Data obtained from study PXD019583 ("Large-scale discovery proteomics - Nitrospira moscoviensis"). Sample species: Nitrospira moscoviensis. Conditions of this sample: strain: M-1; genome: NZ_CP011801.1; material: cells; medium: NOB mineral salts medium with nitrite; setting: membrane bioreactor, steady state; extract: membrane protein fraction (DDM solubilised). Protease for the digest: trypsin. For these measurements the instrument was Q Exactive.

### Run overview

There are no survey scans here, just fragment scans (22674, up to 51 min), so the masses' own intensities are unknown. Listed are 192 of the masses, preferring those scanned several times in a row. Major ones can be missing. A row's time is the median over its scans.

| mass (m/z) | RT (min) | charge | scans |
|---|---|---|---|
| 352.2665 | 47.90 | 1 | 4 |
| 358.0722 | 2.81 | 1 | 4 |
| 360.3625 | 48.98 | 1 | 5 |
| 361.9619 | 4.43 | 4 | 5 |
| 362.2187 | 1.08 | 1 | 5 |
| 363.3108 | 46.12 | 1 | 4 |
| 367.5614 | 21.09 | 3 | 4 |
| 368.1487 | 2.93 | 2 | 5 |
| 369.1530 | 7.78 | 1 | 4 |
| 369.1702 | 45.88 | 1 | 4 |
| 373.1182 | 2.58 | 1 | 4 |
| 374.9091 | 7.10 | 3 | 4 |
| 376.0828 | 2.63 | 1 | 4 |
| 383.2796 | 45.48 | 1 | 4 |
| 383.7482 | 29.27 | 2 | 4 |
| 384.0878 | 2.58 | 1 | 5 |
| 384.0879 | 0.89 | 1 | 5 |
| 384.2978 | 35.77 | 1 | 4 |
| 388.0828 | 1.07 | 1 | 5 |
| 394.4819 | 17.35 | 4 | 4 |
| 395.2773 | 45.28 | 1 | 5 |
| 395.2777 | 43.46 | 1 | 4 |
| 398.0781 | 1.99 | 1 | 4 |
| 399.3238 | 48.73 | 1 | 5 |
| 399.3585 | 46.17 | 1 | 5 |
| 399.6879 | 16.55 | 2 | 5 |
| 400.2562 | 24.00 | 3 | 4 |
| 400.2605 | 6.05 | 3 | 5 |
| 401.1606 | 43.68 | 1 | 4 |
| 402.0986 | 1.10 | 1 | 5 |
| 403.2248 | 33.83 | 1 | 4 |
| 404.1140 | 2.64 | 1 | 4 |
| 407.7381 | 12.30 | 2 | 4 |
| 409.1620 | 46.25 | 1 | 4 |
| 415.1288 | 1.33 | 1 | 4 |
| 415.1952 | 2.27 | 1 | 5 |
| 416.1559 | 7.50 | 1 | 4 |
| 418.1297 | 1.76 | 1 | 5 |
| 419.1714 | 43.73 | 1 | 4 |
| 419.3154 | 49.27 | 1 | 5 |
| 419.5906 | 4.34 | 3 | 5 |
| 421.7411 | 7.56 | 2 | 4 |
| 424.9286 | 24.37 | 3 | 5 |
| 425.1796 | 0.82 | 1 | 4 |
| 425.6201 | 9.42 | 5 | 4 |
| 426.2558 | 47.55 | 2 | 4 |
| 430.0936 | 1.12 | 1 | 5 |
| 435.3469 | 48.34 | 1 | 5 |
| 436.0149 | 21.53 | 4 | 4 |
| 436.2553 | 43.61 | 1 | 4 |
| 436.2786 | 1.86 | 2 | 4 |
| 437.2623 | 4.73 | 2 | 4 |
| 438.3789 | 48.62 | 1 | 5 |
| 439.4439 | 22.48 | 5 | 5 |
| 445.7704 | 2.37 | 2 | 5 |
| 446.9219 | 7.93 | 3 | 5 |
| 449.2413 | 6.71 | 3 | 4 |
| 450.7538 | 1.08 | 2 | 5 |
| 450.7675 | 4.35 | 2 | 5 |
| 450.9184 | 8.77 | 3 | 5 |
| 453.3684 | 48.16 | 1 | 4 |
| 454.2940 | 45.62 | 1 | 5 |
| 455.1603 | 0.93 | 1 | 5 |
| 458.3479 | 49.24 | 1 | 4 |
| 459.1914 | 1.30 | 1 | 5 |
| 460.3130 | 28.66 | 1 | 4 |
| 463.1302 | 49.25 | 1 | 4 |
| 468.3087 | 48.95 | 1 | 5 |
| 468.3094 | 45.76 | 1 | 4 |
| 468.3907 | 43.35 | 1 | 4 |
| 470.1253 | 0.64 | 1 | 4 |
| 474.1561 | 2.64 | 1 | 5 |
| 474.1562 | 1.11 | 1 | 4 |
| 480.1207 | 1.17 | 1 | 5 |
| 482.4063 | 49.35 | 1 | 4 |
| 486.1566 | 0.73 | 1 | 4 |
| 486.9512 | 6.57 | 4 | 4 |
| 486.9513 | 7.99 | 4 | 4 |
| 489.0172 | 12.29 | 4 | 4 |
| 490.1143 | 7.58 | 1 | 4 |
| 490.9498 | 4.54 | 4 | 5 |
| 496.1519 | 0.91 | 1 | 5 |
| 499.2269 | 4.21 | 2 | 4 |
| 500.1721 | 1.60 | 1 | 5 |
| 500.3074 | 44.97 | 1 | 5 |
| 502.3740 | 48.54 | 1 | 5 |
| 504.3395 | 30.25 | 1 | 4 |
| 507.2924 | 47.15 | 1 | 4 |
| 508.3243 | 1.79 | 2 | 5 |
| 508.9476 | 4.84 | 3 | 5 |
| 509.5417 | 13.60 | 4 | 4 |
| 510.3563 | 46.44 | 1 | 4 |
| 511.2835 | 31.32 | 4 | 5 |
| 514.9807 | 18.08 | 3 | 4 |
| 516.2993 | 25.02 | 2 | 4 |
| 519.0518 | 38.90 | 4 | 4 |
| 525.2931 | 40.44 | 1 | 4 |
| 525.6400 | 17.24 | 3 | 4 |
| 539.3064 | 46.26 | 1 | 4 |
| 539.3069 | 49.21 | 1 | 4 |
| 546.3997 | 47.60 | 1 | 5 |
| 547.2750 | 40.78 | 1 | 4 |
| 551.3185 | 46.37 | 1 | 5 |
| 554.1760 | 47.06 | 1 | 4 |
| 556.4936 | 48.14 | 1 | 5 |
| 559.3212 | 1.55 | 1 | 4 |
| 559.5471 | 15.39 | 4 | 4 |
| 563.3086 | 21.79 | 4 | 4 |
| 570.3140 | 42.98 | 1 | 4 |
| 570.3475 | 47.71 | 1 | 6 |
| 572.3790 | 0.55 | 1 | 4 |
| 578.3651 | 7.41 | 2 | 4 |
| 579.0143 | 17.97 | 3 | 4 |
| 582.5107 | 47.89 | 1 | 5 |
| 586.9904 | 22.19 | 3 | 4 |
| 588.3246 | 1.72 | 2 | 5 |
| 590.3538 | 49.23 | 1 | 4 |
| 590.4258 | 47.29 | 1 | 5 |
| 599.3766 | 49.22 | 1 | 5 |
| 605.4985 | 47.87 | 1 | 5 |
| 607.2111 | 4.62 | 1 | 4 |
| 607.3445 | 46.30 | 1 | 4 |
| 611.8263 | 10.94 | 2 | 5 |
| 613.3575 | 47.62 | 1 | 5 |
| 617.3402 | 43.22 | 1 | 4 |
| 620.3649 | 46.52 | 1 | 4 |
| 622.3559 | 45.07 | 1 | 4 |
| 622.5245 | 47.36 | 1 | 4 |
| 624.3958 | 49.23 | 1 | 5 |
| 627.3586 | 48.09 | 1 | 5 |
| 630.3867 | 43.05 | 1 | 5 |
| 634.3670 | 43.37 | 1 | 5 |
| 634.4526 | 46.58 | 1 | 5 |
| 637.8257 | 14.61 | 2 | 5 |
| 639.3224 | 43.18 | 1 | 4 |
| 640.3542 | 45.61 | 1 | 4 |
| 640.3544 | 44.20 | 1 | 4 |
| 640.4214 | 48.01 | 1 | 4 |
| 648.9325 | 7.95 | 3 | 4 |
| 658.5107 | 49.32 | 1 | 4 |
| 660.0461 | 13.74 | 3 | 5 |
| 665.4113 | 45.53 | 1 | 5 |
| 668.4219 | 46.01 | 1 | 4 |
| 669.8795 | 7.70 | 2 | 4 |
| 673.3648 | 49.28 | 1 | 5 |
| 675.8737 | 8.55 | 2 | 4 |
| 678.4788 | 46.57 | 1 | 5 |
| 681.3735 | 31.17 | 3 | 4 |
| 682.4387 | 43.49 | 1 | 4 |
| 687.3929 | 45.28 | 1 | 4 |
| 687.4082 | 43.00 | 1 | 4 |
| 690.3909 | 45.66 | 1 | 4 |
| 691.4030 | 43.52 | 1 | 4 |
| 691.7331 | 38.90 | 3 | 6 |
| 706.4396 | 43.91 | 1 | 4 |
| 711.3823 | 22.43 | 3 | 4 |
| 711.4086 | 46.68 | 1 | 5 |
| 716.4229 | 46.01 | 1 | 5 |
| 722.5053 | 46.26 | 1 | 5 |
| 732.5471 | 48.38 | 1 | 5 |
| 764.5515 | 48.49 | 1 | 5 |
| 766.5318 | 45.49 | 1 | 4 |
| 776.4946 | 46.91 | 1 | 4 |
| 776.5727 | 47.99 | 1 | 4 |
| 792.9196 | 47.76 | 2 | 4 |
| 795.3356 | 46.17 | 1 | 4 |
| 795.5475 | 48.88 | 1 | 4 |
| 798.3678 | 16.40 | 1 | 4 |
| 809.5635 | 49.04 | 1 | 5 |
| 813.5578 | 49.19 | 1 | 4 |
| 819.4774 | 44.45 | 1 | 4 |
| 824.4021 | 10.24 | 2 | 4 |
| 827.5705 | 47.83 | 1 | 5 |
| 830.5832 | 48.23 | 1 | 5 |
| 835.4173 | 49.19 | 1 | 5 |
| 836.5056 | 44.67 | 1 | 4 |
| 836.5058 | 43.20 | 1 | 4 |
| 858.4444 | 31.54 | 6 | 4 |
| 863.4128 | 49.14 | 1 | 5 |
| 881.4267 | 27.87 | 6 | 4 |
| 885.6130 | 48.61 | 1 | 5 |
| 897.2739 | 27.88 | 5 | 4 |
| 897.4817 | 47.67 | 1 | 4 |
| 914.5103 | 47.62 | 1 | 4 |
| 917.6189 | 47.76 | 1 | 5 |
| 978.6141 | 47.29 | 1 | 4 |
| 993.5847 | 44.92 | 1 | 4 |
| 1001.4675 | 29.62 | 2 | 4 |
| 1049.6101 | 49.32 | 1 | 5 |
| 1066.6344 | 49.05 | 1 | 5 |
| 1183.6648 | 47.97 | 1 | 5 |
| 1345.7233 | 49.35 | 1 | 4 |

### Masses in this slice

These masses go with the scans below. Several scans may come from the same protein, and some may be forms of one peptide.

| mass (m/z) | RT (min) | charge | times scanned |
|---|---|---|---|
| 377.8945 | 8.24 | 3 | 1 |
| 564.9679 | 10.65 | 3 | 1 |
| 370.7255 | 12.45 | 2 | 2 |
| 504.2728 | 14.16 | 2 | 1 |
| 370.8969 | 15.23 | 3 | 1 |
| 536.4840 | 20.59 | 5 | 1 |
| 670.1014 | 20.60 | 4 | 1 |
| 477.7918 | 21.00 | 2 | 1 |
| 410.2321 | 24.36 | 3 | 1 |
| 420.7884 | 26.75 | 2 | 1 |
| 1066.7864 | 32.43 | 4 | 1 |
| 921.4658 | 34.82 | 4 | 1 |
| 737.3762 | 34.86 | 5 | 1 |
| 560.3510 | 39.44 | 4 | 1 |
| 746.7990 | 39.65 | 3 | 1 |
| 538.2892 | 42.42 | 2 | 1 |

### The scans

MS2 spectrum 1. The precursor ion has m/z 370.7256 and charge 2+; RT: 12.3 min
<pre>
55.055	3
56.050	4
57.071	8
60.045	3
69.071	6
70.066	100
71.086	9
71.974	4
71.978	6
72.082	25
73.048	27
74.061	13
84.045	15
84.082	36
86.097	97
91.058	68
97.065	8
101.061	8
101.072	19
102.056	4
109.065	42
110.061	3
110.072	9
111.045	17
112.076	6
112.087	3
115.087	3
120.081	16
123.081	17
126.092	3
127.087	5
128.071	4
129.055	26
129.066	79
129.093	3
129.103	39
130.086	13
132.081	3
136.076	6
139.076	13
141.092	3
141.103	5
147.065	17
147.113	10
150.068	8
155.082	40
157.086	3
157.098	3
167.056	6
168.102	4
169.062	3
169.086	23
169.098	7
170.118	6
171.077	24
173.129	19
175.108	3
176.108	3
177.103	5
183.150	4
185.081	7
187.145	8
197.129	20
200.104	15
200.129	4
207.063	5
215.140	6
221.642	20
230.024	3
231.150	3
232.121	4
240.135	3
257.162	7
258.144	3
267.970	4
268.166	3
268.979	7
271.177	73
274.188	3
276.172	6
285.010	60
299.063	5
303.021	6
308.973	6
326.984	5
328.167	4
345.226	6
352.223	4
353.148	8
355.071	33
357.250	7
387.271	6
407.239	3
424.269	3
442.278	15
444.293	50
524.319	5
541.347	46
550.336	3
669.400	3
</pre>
Peak assignments: 274.188 y(2)+, 387.271 y(3)+, 444.293 y(4)+, 541.347 y(5)+, 271.177 y(5)++, 669.400 y(7)+, 129.066 b(2)+, 200.104 b(3)+, 257.162 y(2)-NH3+, 524.319 y(5)-NH3+, 101.072 a(2)+, 268.166 int(PGI), 424.269 int(PGIR), 70.066 Imm-P, 72.082 Imm-V, 86.097 Imm-L/I, 112.087 Imm-R-NH3
Candidates: {"AGAPGIRV": "98%"}

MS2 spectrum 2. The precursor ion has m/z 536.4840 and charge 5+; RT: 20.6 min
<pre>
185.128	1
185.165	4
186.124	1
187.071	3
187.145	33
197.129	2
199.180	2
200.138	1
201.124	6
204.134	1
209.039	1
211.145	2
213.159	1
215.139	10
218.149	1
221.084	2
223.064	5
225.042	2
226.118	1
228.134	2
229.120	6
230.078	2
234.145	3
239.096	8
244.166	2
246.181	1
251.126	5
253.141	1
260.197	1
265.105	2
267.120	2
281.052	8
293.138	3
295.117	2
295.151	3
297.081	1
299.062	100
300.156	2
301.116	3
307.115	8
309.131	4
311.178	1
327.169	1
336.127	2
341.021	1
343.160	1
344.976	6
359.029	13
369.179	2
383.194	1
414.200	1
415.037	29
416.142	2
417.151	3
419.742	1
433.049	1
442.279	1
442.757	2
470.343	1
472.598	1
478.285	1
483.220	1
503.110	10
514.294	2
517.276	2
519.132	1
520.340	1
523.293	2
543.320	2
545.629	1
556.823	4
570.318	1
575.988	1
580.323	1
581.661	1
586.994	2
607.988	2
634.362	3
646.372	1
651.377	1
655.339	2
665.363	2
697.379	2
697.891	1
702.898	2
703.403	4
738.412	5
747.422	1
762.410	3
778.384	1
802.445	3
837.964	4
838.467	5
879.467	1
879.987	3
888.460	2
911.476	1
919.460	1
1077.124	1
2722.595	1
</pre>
Peak assignments: 234.145 y(2)+, 253.141 y(4)++, 762.410 y(7)+, 634.362 y(11)++, 702.898 y(12)++, 738.412 y(13)++, 802.445 y(14)++, 837.964 y(15)++, 911.476 y(16)++, 607.988 y(16)+++, 215.139 b(2)+, 514.294 b(5)+, 295.151 y(5)-NH3++, 197.129 b(2)-H2O+, 187.145 a(2)+, 703.403 y(12)++ isotope, 838.467 y(15)++ isotope
Candidates: {"TLLDANDLM(+15.99)AQAHVRHLGVTRDSK picked at isotope +1": "85%", "TLLDAN(+0.98)DLM(+15.99)AQAHVRHLGVTRDSK": "5%"}

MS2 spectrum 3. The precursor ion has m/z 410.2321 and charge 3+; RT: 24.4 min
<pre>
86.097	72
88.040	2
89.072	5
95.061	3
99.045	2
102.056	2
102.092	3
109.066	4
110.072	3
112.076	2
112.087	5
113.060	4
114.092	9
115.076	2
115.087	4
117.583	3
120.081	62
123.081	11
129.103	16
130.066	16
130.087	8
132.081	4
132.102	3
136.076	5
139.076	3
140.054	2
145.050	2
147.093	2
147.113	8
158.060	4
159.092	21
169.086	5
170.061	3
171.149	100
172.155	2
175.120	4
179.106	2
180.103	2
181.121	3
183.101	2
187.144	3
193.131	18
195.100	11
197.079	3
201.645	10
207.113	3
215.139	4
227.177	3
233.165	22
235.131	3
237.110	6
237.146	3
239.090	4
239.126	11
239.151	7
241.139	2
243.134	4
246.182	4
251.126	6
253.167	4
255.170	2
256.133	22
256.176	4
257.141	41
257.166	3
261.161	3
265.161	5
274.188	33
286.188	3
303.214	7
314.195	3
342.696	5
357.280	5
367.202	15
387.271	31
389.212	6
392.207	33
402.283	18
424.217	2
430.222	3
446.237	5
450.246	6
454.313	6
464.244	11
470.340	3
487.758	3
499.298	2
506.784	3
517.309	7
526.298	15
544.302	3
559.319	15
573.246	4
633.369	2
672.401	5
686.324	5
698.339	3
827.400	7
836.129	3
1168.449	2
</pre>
Peak assignments: 147.113 y(1)+, 303.214 y(2)+, 402.283 y(3)+, 201.645 y(3)++, 517.309 y(4)+, 487.758 y(7)++, 544.302 y(8)++, 255.170 b(2)+, 526.298 b(4)+, 827.400 b(6)+, 129.103 y(1)-H2O+, 130.087 y(1)-NH3+, 286.188 y(2)-NH3+, 193.131 y(3)-NH3++, 499.298 y(4)-H2O+, 114.092 a(1)+, 227.177 a(2)+, 86.097 Imm-L/I, 88.040 Imm-D, 112.087 Imm-R-NH3, 159.092 Imm-W
Candidates: {"(+27.99)-LLRDWDVRK": "80%"}

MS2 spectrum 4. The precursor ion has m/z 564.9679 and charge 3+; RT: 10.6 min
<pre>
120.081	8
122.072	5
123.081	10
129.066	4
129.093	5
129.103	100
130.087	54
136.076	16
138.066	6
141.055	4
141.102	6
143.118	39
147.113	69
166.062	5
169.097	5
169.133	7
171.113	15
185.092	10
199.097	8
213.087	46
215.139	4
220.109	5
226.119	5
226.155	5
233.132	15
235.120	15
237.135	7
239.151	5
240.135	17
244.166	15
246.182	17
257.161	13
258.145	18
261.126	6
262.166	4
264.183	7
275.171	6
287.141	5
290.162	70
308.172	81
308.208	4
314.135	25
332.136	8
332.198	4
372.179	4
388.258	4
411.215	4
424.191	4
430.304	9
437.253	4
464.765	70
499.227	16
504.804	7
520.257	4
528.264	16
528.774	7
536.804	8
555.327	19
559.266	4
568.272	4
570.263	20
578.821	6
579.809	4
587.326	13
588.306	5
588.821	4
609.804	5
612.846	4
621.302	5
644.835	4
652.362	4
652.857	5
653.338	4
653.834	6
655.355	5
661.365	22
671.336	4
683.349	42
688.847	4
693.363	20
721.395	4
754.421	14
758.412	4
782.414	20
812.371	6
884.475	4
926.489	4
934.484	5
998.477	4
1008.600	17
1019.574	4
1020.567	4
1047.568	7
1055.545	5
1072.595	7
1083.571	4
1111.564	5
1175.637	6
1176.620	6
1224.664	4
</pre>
Peak assignments: 147.113 y(1)+, 275.171 y(2)+, 388.258 y(3)+, 1072.595 y(9)+, 536.804 y(9)++, 587.326 y(10)++, 644.835 y(11)++, 693.363 y(12)++, 171.113 b(2)+, 308.172 b(3)+, 520.257 b(5)+, 621.302 b(6)+, 579.809 b(11)++, 129.103 y(1)-H2O+, 130.087 y(1)-NH3+, 257.161 y(2)-H2O+, 258.145 y(2)-NH3+, 1008.600 y(9)-CH4SO+, 504.804 y(9)-CH4SO++, 555.327 y(10)-CH4SO++, 578.821 y(10)-NH3++, 661.365 y(12)-CH4SO++, 290.162 b(3)-H2O+, 1083.571 b(10)-H2O+, 143.118 a(2)+, 314.135 int(PDT)
Candidates: {"AVHPDTPQVRGM(+15.99)IQK": "99%"}

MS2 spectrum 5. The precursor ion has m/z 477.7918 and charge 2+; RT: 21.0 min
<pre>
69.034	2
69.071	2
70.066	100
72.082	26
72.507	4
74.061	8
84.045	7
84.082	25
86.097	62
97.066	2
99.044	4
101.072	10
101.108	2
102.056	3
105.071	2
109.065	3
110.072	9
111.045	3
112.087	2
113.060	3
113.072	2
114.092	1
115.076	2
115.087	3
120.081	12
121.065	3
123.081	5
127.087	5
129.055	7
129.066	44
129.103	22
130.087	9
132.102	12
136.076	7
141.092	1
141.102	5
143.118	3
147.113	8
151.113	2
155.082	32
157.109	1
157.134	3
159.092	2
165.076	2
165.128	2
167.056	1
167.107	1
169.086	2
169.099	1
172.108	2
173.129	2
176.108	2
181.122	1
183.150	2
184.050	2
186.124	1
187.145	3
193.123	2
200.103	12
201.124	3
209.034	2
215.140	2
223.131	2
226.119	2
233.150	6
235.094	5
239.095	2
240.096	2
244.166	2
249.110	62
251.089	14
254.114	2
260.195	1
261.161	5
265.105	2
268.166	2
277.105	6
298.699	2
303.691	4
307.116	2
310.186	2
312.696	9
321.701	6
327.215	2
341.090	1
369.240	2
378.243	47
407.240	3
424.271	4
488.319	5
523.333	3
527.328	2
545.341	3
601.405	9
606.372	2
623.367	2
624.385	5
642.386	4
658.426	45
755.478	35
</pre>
Compared with scan 1, the neutral mass is about 214.13 Da heavier. The peaks in common include that scan's b(2)+ and b(3)+. Shifted by that mass, divided by the ion's charge: that scan's y(2)+ to 488.319 (y(4)+ here), y(3)+ to 601.405 (y(5)+ here), y(4)+ to 658.426 (y(6)+ here), y(5)+ to 755.478 (y(7)+ here), y(5)++ to 378.243 (y(7)++ here).
Peak assignments: 132.102 y(1)+, 233.150 y(2)+, 488.319 y(4)+, 601.405 y(5)+, 658.426 y(6)+, 755.478 y(7)+, 378.243 y(7)++, 129.066 b(2)+, 200.103 b(3)+, 623.367 b(7)+, 114.092 y(1)-H2O+, 215.140 y(2)-H2O+, 369.240 y(7)-H2O++, 101.072 a(2)+, 172.108 a(3)+, 127.087 int(PG-CO), 141.102 int(AP-CO), 155.082 int(PG), 169.099 int(AP), 173.129 int(VT-CO), 201.124 int(VT), 226.119 int(GAP), 268.166 int(PGI), 327.215 int(GIR), 424.271 int(PGIR), 523.333 int(PGIRV), 624.385 int(PGIRVT), 70.066 Imm-P, 72.082 Imm-V, 74.061 Imm-T, 86.097 Imm-L/I, 112.087 Imm-R-NH3
Candidates: {"AGAPGIRVTL": "99%"}

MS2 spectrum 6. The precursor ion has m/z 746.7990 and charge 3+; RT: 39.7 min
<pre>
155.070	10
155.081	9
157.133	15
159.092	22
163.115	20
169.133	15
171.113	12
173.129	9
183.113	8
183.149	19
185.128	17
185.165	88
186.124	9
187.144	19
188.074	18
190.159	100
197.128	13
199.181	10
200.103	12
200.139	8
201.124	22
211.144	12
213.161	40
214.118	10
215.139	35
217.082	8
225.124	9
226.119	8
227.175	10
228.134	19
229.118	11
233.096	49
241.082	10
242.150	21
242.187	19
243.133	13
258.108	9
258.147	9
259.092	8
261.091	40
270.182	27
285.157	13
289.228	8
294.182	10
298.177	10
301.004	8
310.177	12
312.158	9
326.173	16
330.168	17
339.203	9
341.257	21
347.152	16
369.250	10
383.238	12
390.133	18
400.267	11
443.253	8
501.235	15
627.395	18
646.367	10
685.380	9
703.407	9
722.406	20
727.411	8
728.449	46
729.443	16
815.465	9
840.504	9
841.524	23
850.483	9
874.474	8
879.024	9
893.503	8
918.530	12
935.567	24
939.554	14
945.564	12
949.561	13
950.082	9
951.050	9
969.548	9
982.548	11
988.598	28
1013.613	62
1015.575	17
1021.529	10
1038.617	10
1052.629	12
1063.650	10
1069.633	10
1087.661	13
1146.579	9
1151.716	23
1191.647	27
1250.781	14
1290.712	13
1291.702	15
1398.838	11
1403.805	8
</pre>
Peak assignments: 400.267 y(3)+, 627.395 y(5)+, 728.449 y(6)+, 841.524 y(7)+, 988.598 y(8)+, 1087.661 y(9)+, 879.024 y(15)++, 935.567 y(16)++, 1013.613 y(18)++, 213.161 b(2)+, 270.182 b(3)+, 369.250 b(4)+, 939.554 b(9)+, 1151.716 b(11)+, 1250.781 b(12)+, 383.238 y(3)-NH3+, 185.165 a(2)+, 242.187 a(3)+, 341.257 a(4)+
Candidates: {"LVGVISVRDLVVFLTNLPRK": "99%"}

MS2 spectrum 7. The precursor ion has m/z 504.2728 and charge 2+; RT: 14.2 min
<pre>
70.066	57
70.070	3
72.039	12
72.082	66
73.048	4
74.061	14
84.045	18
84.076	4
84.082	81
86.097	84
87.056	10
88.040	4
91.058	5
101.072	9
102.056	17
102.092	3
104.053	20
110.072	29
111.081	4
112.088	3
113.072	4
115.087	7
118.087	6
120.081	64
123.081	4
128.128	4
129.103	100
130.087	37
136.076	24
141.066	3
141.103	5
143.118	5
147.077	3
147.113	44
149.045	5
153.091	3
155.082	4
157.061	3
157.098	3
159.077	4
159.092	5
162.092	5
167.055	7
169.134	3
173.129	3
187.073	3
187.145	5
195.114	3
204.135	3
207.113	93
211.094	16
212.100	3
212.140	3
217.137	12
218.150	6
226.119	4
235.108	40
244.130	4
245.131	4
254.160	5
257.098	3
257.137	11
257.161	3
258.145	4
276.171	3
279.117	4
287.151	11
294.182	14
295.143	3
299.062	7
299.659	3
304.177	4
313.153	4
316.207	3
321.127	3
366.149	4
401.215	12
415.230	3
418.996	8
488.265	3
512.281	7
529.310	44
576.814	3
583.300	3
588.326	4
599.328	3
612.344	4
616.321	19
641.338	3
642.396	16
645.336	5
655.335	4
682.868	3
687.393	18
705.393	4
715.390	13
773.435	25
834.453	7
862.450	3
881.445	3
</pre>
Peak assignments: 147.113 y(1)+, 529.310 y(4)+, 642.396 y(5)+, 773.435 y(6)+, 235.108 b(2)+, 366.149 b(3)+, 129.103 y(1)-H2O+, 130.087 y(1)-NH3+, 258.145 y(2)-H2O+, 415.230 y(3)-NH3+, 512.281 y(4)-NH3+, 207.113 a(2)+, 217.137 int(MI-CO), 245.131 int(MI), 254.160 int(PR), 279.117 int(FM), 70.066 Imm-P, 84.045 Imm-E-H2O, 84.082 Imm-K-NH3, 86.097 Imm-L/I, 102.056 Imm-E, 104.053 Imm-M, 112.088 Imm-R-NH3, 120.081 Imm-F
Candidates: {"SFMIPREK": "95%"}

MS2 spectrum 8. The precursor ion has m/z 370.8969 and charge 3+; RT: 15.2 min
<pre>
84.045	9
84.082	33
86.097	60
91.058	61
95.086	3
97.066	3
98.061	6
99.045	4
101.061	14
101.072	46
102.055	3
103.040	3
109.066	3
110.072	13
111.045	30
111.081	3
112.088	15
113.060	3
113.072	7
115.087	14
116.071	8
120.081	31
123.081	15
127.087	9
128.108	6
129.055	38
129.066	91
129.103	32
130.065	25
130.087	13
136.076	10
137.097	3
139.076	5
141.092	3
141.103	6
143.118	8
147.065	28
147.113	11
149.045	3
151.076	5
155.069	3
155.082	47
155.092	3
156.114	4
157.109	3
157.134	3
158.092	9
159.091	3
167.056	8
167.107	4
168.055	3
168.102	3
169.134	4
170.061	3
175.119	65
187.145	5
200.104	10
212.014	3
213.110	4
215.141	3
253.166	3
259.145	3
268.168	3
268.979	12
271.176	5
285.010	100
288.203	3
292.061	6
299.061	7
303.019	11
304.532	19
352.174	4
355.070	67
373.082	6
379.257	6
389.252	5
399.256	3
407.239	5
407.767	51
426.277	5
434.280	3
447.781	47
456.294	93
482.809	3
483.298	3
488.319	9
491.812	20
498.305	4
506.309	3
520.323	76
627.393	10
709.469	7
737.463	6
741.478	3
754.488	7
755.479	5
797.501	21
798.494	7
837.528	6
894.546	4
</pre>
Relative to scan 5, this peptide measures about 156.10 Da heavier. Shared peaks include that scan's b(2)+ and b(3)+. Shifted by that mass, divided by the ion's charge: scan 5's y(1)+ to 288.203 (y(2)+ here), y(2)+ to 389.252 (y(3)+ here), y(7)++ to 456.294 (y(8)++ here).
Peak assignments: 175.119 y(1)+, 288.203 y(2)+, 389.252 y(3)+, 488.319 y(4)+, 379.257 y(6)++, 407.767 y(7)++, 456.294 y(8)++, 304.532 y(8)+++, 491.812 y(9)++, 520.323 y(10)++, 129.066 b(2)+, 200.104 b(3)+, 157.109 y(1)-H2O+, 158.092 y(1)-NH3+, 271.176 y(2)-NH3+, 627.393 y(5)-NH3+, 797.501 y(7)-NH3+, 399.256 y(7)-NH3++, 894.546 y(8)-NH3+, 447.781 y(8)-NH3++, 482.809 y(9)-H2O++, 483.298 y(9)-NH3++, 101.072 a(2)+, 127.087 int(PG-CO), 155.082 int(PG), 187.145 int(TL-CO), 215.141 int(TL), 268.168 int(PGI), 86.097 Imm-L/I, 112.088 Imm-R-NH3
Candidates: {"AGAPGIRVTLR": "99%"}

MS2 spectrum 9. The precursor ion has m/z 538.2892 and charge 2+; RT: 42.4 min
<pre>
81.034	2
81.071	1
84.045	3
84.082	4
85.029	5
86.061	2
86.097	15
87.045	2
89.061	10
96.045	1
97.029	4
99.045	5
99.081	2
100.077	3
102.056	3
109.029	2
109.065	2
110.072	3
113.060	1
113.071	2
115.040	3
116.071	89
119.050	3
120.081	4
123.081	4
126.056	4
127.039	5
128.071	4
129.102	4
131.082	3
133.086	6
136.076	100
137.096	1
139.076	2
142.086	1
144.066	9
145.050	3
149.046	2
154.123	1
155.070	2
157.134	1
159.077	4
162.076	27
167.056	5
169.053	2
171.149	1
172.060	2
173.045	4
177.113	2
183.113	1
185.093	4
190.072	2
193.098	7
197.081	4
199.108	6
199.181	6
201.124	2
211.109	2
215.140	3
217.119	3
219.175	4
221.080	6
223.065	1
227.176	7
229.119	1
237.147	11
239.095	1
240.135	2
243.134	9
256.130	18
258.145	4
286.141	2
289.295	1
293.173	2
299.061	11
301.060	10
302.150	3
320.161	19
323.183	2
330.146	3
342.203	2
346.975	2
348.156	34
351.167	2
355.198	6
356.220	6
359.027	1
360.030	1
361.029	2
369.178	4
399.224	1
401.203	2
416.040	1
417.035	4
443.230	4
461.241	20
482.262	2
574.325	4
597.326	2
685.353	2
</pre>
Peak assignments: 116.071 y(1)+, 217.119 y(2)+, 128.071 b(1)+, 185.093 b(2)+, 348.156 b(3)+, 461.241 b(4)+, 574.325 b(5)+, 199.108 y(2)-H2O+, 256.130 y(3)-H2O+, 355.198 y(4)-H2O+, 597.326 y(6)-H2O+, 330.146 b(3)-H2O+, 443.230 b(4)-H2O+, 685.353 b(6)-H2O+, 100.077 a(1)+, 320.161 a(3)+, 131.082 int(GT-CO), 159.077 int(GT), 199.181 int(LL-CO), 201.124 int(EV-CO), 211.109 int(EV-H2O), 215.140 int(LE-CO), 227.176 int(LL), 229.119 int(EV), 240.135 int(VGT-H2O), 243.134 int(LE), 258.145 int(VGT), 286.141 int(EVG), 342.203 int(LEV), 356.220 int(LLE), 399.224 int(LEVG), 84.045 Imm-E-H2O, 86.097 Imm-L/I, 102.056 Imm-E, 136.076 Imm-Y
Candidates: {"(+27.99)-VGYLLEVGTP": "90%"}

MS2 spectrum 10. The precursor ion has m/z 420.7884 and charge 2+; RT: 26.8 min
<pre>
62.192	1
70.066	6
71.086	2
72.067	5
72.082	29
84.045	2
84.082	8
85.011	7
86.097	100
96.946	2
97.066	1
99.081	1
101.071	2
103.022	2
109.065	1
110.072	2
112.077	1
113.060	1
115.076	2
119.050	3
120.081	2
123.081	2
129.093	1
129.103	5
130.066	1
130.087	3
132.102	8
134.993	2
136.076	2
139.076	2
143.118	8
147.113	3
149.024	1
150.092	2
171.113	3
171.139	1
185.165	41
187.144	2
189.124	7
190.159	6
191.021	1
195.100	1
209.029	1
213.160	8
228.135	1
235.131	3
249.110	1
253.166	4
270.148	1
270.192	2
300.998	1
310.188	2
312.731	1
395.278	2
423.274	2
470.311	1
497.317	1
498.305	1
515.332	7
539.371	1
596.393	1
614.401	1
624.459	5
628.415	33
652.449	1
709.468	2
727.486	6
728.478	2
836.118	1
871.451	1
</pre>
Peak assignments: 132.102 y(1)+, 189.124 y(2)+, 515.332 y(5)+, 628.415 y(6)+, 727.486 y(7)+, 213.160 b(2)+, 539.371 b(5)+, 652.449 b(6)+, 709.468 b(7)+, 171.113 y(2)-H2O+, 498.305 y(5)-NH3+, 185.165 a(2)+, 624.459 a(6)+, 228.135 int(GLG), 270.192 int(LR), 72.082 Imm-V, 86.097 Imm-L/I
Candidates: {"LVLRGLGL": "99%"}

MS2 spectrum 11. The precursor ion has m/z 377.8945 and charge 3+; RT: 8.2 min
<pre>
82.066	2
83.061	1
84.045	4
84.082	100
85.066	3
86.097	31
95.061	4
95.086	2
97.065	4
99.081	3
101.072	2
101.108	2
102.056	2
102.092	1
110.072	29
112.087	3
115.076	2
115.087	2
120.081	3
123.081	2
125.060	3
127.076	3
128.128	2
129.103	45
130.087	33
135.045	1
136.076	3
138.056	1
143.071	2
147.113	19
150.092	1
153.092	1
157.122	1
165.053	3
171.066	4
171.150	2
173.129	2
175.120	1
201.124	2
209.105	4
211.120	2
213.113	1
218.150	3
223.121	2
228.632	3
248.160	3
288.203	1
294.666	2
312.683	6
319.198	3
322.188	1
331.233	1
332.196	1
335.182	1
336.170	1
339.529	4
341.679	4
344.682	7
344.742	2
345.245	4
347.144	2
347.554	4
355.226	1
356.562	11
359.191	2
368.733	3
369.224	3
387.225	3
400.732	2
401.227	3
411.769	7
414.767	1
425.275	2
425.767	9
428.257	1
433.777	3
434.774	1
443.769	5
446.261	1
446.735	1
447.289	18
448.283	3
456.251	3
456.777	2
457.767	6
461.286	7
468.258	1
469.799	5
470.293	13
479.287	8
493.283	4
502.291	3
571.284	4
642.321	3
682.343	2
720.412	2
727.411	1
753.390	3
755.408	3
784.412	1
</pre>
Peak assignments: 147.113 y(1)+, 218.150 y(2)+, 331.233 y(3)+, 414.767 y(7)++, 344.682 b(5)++, 401.227 b(6)++, 457.767 b(7)++, 493.283 b(8)++, 129.103 y(1)-H2O+, 130.087 y(1)-NH3+, 201.124 y(2)-NH3+, 468.258 b(4)-CH4SO+, 336.170 b(5)-NH3++, 784.412 b(6)-NH3+, 356.562 parent-CH4SO+++, 84.045 Imm-E-H2O, 84.082 Imm-K-NH3, 86.097 Imm-L/I, 101.108 Imm-K, 102.056 Imm-E, 112.087 Imm-R-NH3
Candidates: {"M(+15.99)RVERILAK": "65%"}

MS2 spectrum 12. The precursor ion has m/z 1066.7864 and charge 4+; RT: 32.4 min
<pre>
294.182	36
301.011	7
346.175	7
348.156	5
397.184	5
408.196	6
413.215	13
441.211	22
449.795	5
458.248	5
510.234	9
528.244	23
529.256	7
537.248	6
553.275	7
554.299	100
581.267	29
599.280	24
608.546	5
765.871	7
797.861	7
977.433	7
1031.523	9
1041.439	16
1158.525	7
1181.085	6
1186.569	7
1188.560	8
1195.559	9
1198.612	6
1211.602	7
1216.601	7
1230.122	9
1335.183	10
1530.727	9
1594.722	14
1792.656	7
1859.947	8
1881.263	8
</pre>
Peak assignments: 294.182 y(2)+, 554.299 y(4)+, 1158.525 y(9)+, 1594.722 y(13)+, 797.861 y(13)++, 441.211 b(4)+, 528.244 b(5)+, 599.280 b(6)+, 1186.569 b(11)+, 1198.612 b(34)+++, 1195.559 y(10)-CH4SO+, 1530.727 y(13)-CH4SO+, 765.871 y(13)-CH4SO++, 510.234 b(5)-H2O+, 581.267 b(6)-H2O+, 413.215 a(4)+, 346.175 int(PFT), 397.184 int(THSA), 408.196 int(PYF)
Candidates: {"TTTHSAPFTLEQIGTGTARFPSGVPIPTHTDQM(+15.99)VDPYFK picked at isotope +2": "55%"}

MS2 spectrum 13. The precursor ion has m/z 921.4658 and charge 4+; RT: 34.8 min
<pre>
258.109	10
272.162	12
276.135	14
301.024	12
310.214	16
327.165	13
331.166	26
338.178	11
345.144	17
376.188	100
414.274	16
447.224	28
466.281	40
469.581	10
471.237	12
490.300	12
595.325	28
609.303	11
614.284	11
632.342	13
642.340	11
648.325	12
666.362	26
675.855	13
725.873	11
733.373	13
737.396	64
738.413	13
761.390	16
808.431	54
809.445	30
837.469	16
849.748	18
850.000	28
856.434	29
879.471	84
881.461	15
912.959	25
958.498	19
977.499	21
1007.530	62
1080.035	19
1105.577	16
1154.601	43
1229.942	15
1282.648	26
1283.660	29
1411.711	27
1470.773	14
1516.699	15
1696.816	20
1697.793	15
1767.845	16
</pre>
Peak assignments: 466.281 y(3)+, 595.325 y(4)+, 666.362 y(5)+, 737.396 y(6)+, 808.431 y(7)+, 879.471 y(8)+, 1007.530 y(9)+, 1154.601 y(10)+, 1282.648 y(11)+, 1411.711 y(12)+, 471.237 y(12)+++, 1696.816 y(15)+, 1767.845 y(16)+, 376.188 b(3)+, 447.224 b(4)+, 642.340 b(11)++, 738.413 b(7)-H2O+, 258.109 int(EQ), 272.162 int(VTA), 276.135 int(QF), 310.214 int(PVL), 345.144 int(GADT), 1283.660 y(11)+ isotope
Candidates: {"DLFAPVLYHRAGADTSVTAGDIEQFQAAAAEYRK picked at isotope +1": "90%"}

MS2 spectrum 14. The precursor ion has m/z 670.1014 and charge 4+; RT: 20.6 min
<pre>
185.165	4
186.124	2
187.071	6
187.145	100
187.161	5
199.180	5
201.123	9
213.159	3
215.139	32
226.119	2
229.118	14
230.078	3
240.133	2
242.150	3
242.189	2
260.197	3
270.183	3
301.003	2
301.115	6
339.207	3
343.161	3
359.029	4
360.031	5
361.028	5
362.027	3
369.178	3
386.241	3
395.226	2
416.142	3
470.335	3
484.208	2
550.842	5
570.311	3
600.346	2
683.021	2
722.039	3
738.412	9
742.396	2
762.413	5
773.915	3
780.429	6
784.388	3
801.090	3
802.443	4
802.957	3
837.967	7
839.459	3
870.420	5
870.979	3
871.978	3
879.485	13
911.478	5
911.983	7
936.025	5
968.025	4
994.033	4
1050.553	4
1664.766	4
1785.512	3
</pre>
Peak assignments: 762.413 y(7)+, 738.412 y(13)++, 802.443 y(14)++, 837.967 y(15)++, 911.478 y(16)++, 968.025 y(17)++, 722.039 y(19)+++, 215.139 b(2)+, 879.485 y(16)-CH4SO++, 936.025 y(17)-CH4SO++, 187.145 a(2)+, 187.071 int(DA), 201.123 int(VT), 229.118 int(LD), 230.078 int(ND), 270.183 int(LGV), 301.115 int(DAN), 343.161 int(NDL), 416.142 int(DAND), 911.983 y(16)++ isotope
Candidates: {"TLLDANDLM(+15.99)AQAHVRHLGVTRDSK": "90%"}

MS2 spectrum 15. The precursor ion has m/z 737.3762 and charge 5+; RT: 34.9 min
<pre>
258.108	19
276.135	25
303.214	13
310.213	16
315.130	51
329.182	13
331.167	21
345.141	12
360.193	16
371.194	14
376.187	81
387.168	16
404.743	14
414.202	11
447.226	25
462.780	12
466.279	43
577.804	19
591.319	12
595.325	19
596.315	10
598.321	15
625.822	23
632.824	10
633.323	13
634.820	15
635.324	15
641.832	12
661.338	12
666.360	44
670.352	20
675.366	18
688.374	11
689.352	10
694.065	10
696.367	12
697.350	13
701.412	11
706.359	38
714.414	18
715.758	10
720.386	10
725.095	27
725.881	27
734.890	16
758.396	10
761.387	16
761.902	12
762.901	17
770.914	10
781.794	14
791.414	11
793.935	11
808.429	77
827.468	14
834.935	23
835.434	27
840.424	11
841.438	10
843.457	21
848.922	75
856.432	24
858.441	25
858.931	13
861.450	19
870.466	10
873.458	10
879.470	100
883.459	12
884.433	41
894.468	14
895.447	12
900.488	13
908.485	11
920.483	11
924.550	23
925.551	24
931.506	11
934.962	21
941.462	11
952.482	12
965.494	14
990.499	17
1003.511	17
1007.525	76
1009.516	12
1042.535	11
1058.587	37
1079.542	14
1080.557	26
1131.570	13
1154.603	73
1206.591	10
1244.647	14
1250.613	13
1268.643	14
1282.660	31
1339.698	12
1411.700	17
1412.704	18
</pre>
Peak assignments: 303.214 y(2)+, 466.279 y(3)+, 595.325 y(4)+, 666.360 y(5)+, 808.429 y(7)+, 879.470 y(8)+, 1007.525 y(9)+, 1154.603 y(10)+, 577.804 y(10)++, 1282.660 y(11)+, 641.832 y(11)++, 1411.700 y(12)+, 706.359 y(12)++, 762.901 y(13)++, 848.922 y(15)++, 884.433 y(16)++, 934.962 y(17)++, 376.187 b(3)+, 447.226 b(4)+, 1079.542 b(21)++, 360.193 y(6)-H2O++, 791.414 y(7)-NH3+, 861.450 y(8)-H2O+, 990.499 y(9)-NH3+, 632.824 y(11)-H2O++, 633.323 y(11)-NH3++, 697.350 y(12)-H2O++, 598.321 b(10)-NH3++, 258.108 int(EQ), 276.135 int(QF), 310.213 int(PVL), 315.130 int(AGAD), 329.182 int(VTAG), 345.141 int(GADT), 371.194 int(IEQ), 1412.704 y(12)+ isotope
Candidates: {"DLFAPVLYHRAGADTSVTAGDIEQFQAAAAEYRK picked at isotope +1": "90%"}

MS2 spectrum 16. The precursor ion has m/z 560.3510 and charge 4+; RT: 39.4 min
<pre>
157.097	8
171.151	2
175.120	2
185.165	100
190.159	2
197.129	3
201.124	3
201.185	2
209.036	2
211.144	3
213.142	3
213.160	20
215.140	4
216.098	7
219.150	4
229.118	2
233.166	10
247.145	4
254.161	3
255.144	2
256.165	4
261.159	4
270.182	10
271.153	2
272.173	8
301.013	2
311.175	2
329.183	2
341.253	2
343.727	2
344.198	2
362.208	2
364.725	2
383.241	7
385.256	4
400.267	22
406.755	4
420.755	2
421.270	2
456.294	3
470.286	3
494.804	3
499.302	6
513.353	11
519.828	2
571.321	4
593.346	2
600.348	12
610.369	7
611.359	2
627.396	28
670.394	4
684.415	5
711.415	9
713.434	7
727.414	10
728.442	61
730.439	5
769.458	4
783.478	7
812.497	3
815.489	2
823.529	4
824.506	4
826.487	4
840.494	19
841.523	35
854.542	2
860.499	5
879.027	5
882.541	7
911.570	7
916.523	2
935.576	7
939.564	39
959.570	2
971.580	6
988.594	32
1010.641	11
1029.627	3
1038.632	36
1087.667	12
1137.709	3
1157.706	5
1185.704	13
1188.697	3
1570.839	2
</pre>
The same neutral mass as scan 6, in a different charge state and at about the same time. The peaks in common include scan 6's y(3)+, y(5)+, y(6)+, y(7)+, y(8)+, y(9)+, y(15)++ and y(16)++.
Peak assignments: 400.267 y(3)+, 513.353 y(4)+, 627.396 y(5)+, 728.442 y(6)+, 364.725 y(6)++, 841.523 y(7)+, 421.270 y(7)++, 988.594 y(8)+, 494.804 y(8)++, 1087.667 y(9)+, 879.027 y(15)++, 935.576 y(16)++, 213.160 b(2)+, 270.182 b(3)+, 939.564 b(9)+, 470.286 b(9)++, 383.241 y(3)-NH3+, 610.369 y(5)-NH3+, 711.415 y(6)-NH3+, 824.506 y(7)-NH3+, 185.165 a(2)+, 911.570 a(9)+, 157.097 int(VG), 197.129 int(LT-H2O), 201.124 int(IS), 211.144 int(LP), 215.140 int(LT), 216.098 int(TN), 219.150 int(VF-CO), 229.118 int(DL), 233.166 int(FL-CO), 247.145 int(VF), 254.161 int(PR), 256.165 int(VGV), 261.159 int(FL), 329.183 int(LTN), 344.198 int(FLT-H2O), 362.208 int(FLT), 456.294 int(ISVR)
Candidates: {"LVGVISVRDLVVFLTNLPRK": "98%"}

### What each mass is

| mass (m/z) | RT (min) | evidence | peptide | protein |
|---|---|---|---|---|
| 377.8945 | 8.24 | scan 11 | M(+15.99)RVERILAK (uncertain) | HEAT repeat domain-containing protein (A0A0K2G9J4), if the peptide is right |
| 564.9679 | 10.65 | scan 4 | AVHPDTPQVRGM(+15.99)IQK | rpmD |
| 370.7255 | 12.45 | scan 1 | AGAPGIRV | rpmD |
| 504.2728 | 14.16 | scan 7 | SFMIPREK | CBS domain-containing protein (A0A0K2GB69) |
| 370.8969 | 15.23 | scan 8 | AGAPGIRVTLR | rpmD |
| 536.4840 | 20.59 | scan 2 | TLLDANDLM(+15.99)AQAHVRHLGVTRDSK picked at isotope +1 | CBS domain-containing protein (A0A0K2GB69) |
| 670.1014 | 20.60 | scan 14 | TLLDANDLM(+15.99)AQAHVRHLGVTRDSK | CBS domain-containing protein (A0A0K2GB69) |
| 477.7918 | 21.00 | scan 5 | AGAPGIRVTL | rpmD |
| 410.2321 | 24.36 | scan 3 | (+27.99)-LLRDWDVRK (uncertain) | HEAT repeat domain-containing protein (A0A0K2G9J4), if the peptide is right |
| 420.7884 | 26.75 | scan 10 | LVLRGLGL | rpmD |
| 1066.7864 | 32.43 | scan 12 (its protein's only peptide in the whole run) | TTTHSAPFTLEQIGTGTARFPSGVPIPTHTDQM(+15.99)VDPYFK picked at isotope +2 (uncertain) | Putative Carboxymethylenebutenolidase (A0A0K2GDG4), if the peptide is right (rests on one peptide) |
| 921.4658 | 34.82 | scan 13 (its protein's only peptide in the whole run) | DLFAPVLYHRAGADTSVTAGDIEQFQAAAAEYRK picked at isotope +1 | Putative Carboxymethylenebutenolidase (A0A0K2GDG4) (rests on one peptide) |
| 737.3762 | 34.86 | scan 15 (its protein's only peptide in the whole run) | DLFAPVLYHRAGADTSVTAGDIEQFQAAAAEYRK picked at isotope +1 | Putative Carboxymethylenebutenolidase (A0A0K2GDG4) (rests on one peptide) |
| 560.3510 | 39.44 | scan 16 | LVGVISVRDLVVFLTNLPRK | CBS domain-containing protein (A0A0K2GB69) |
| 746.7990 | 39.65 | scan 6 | LVGVISVRDLVVFLTNLPRK | CBS domain-containing protein (A0A0K2GB69) |
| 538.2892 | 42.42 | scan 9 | (+27.99)-VGYLLEVGTP | rpmD |

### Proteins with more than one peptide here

- Scans 1, 4, 5, 8, 9 and 10: 6 peptides of 50S ribosomal protein L30 (rpmD, A0A0K2GAL7). These scans cover residues 12-22, 34-41 and 48-72 of its 72 residues.
- Scans 2, 6, 7, 14 and 16: 3 peptides of CBS domain-containing protein (NITMOv2_1775, A0A0K2GB69). These scans cover residues 6-13 and 87-130 of its 130 residues.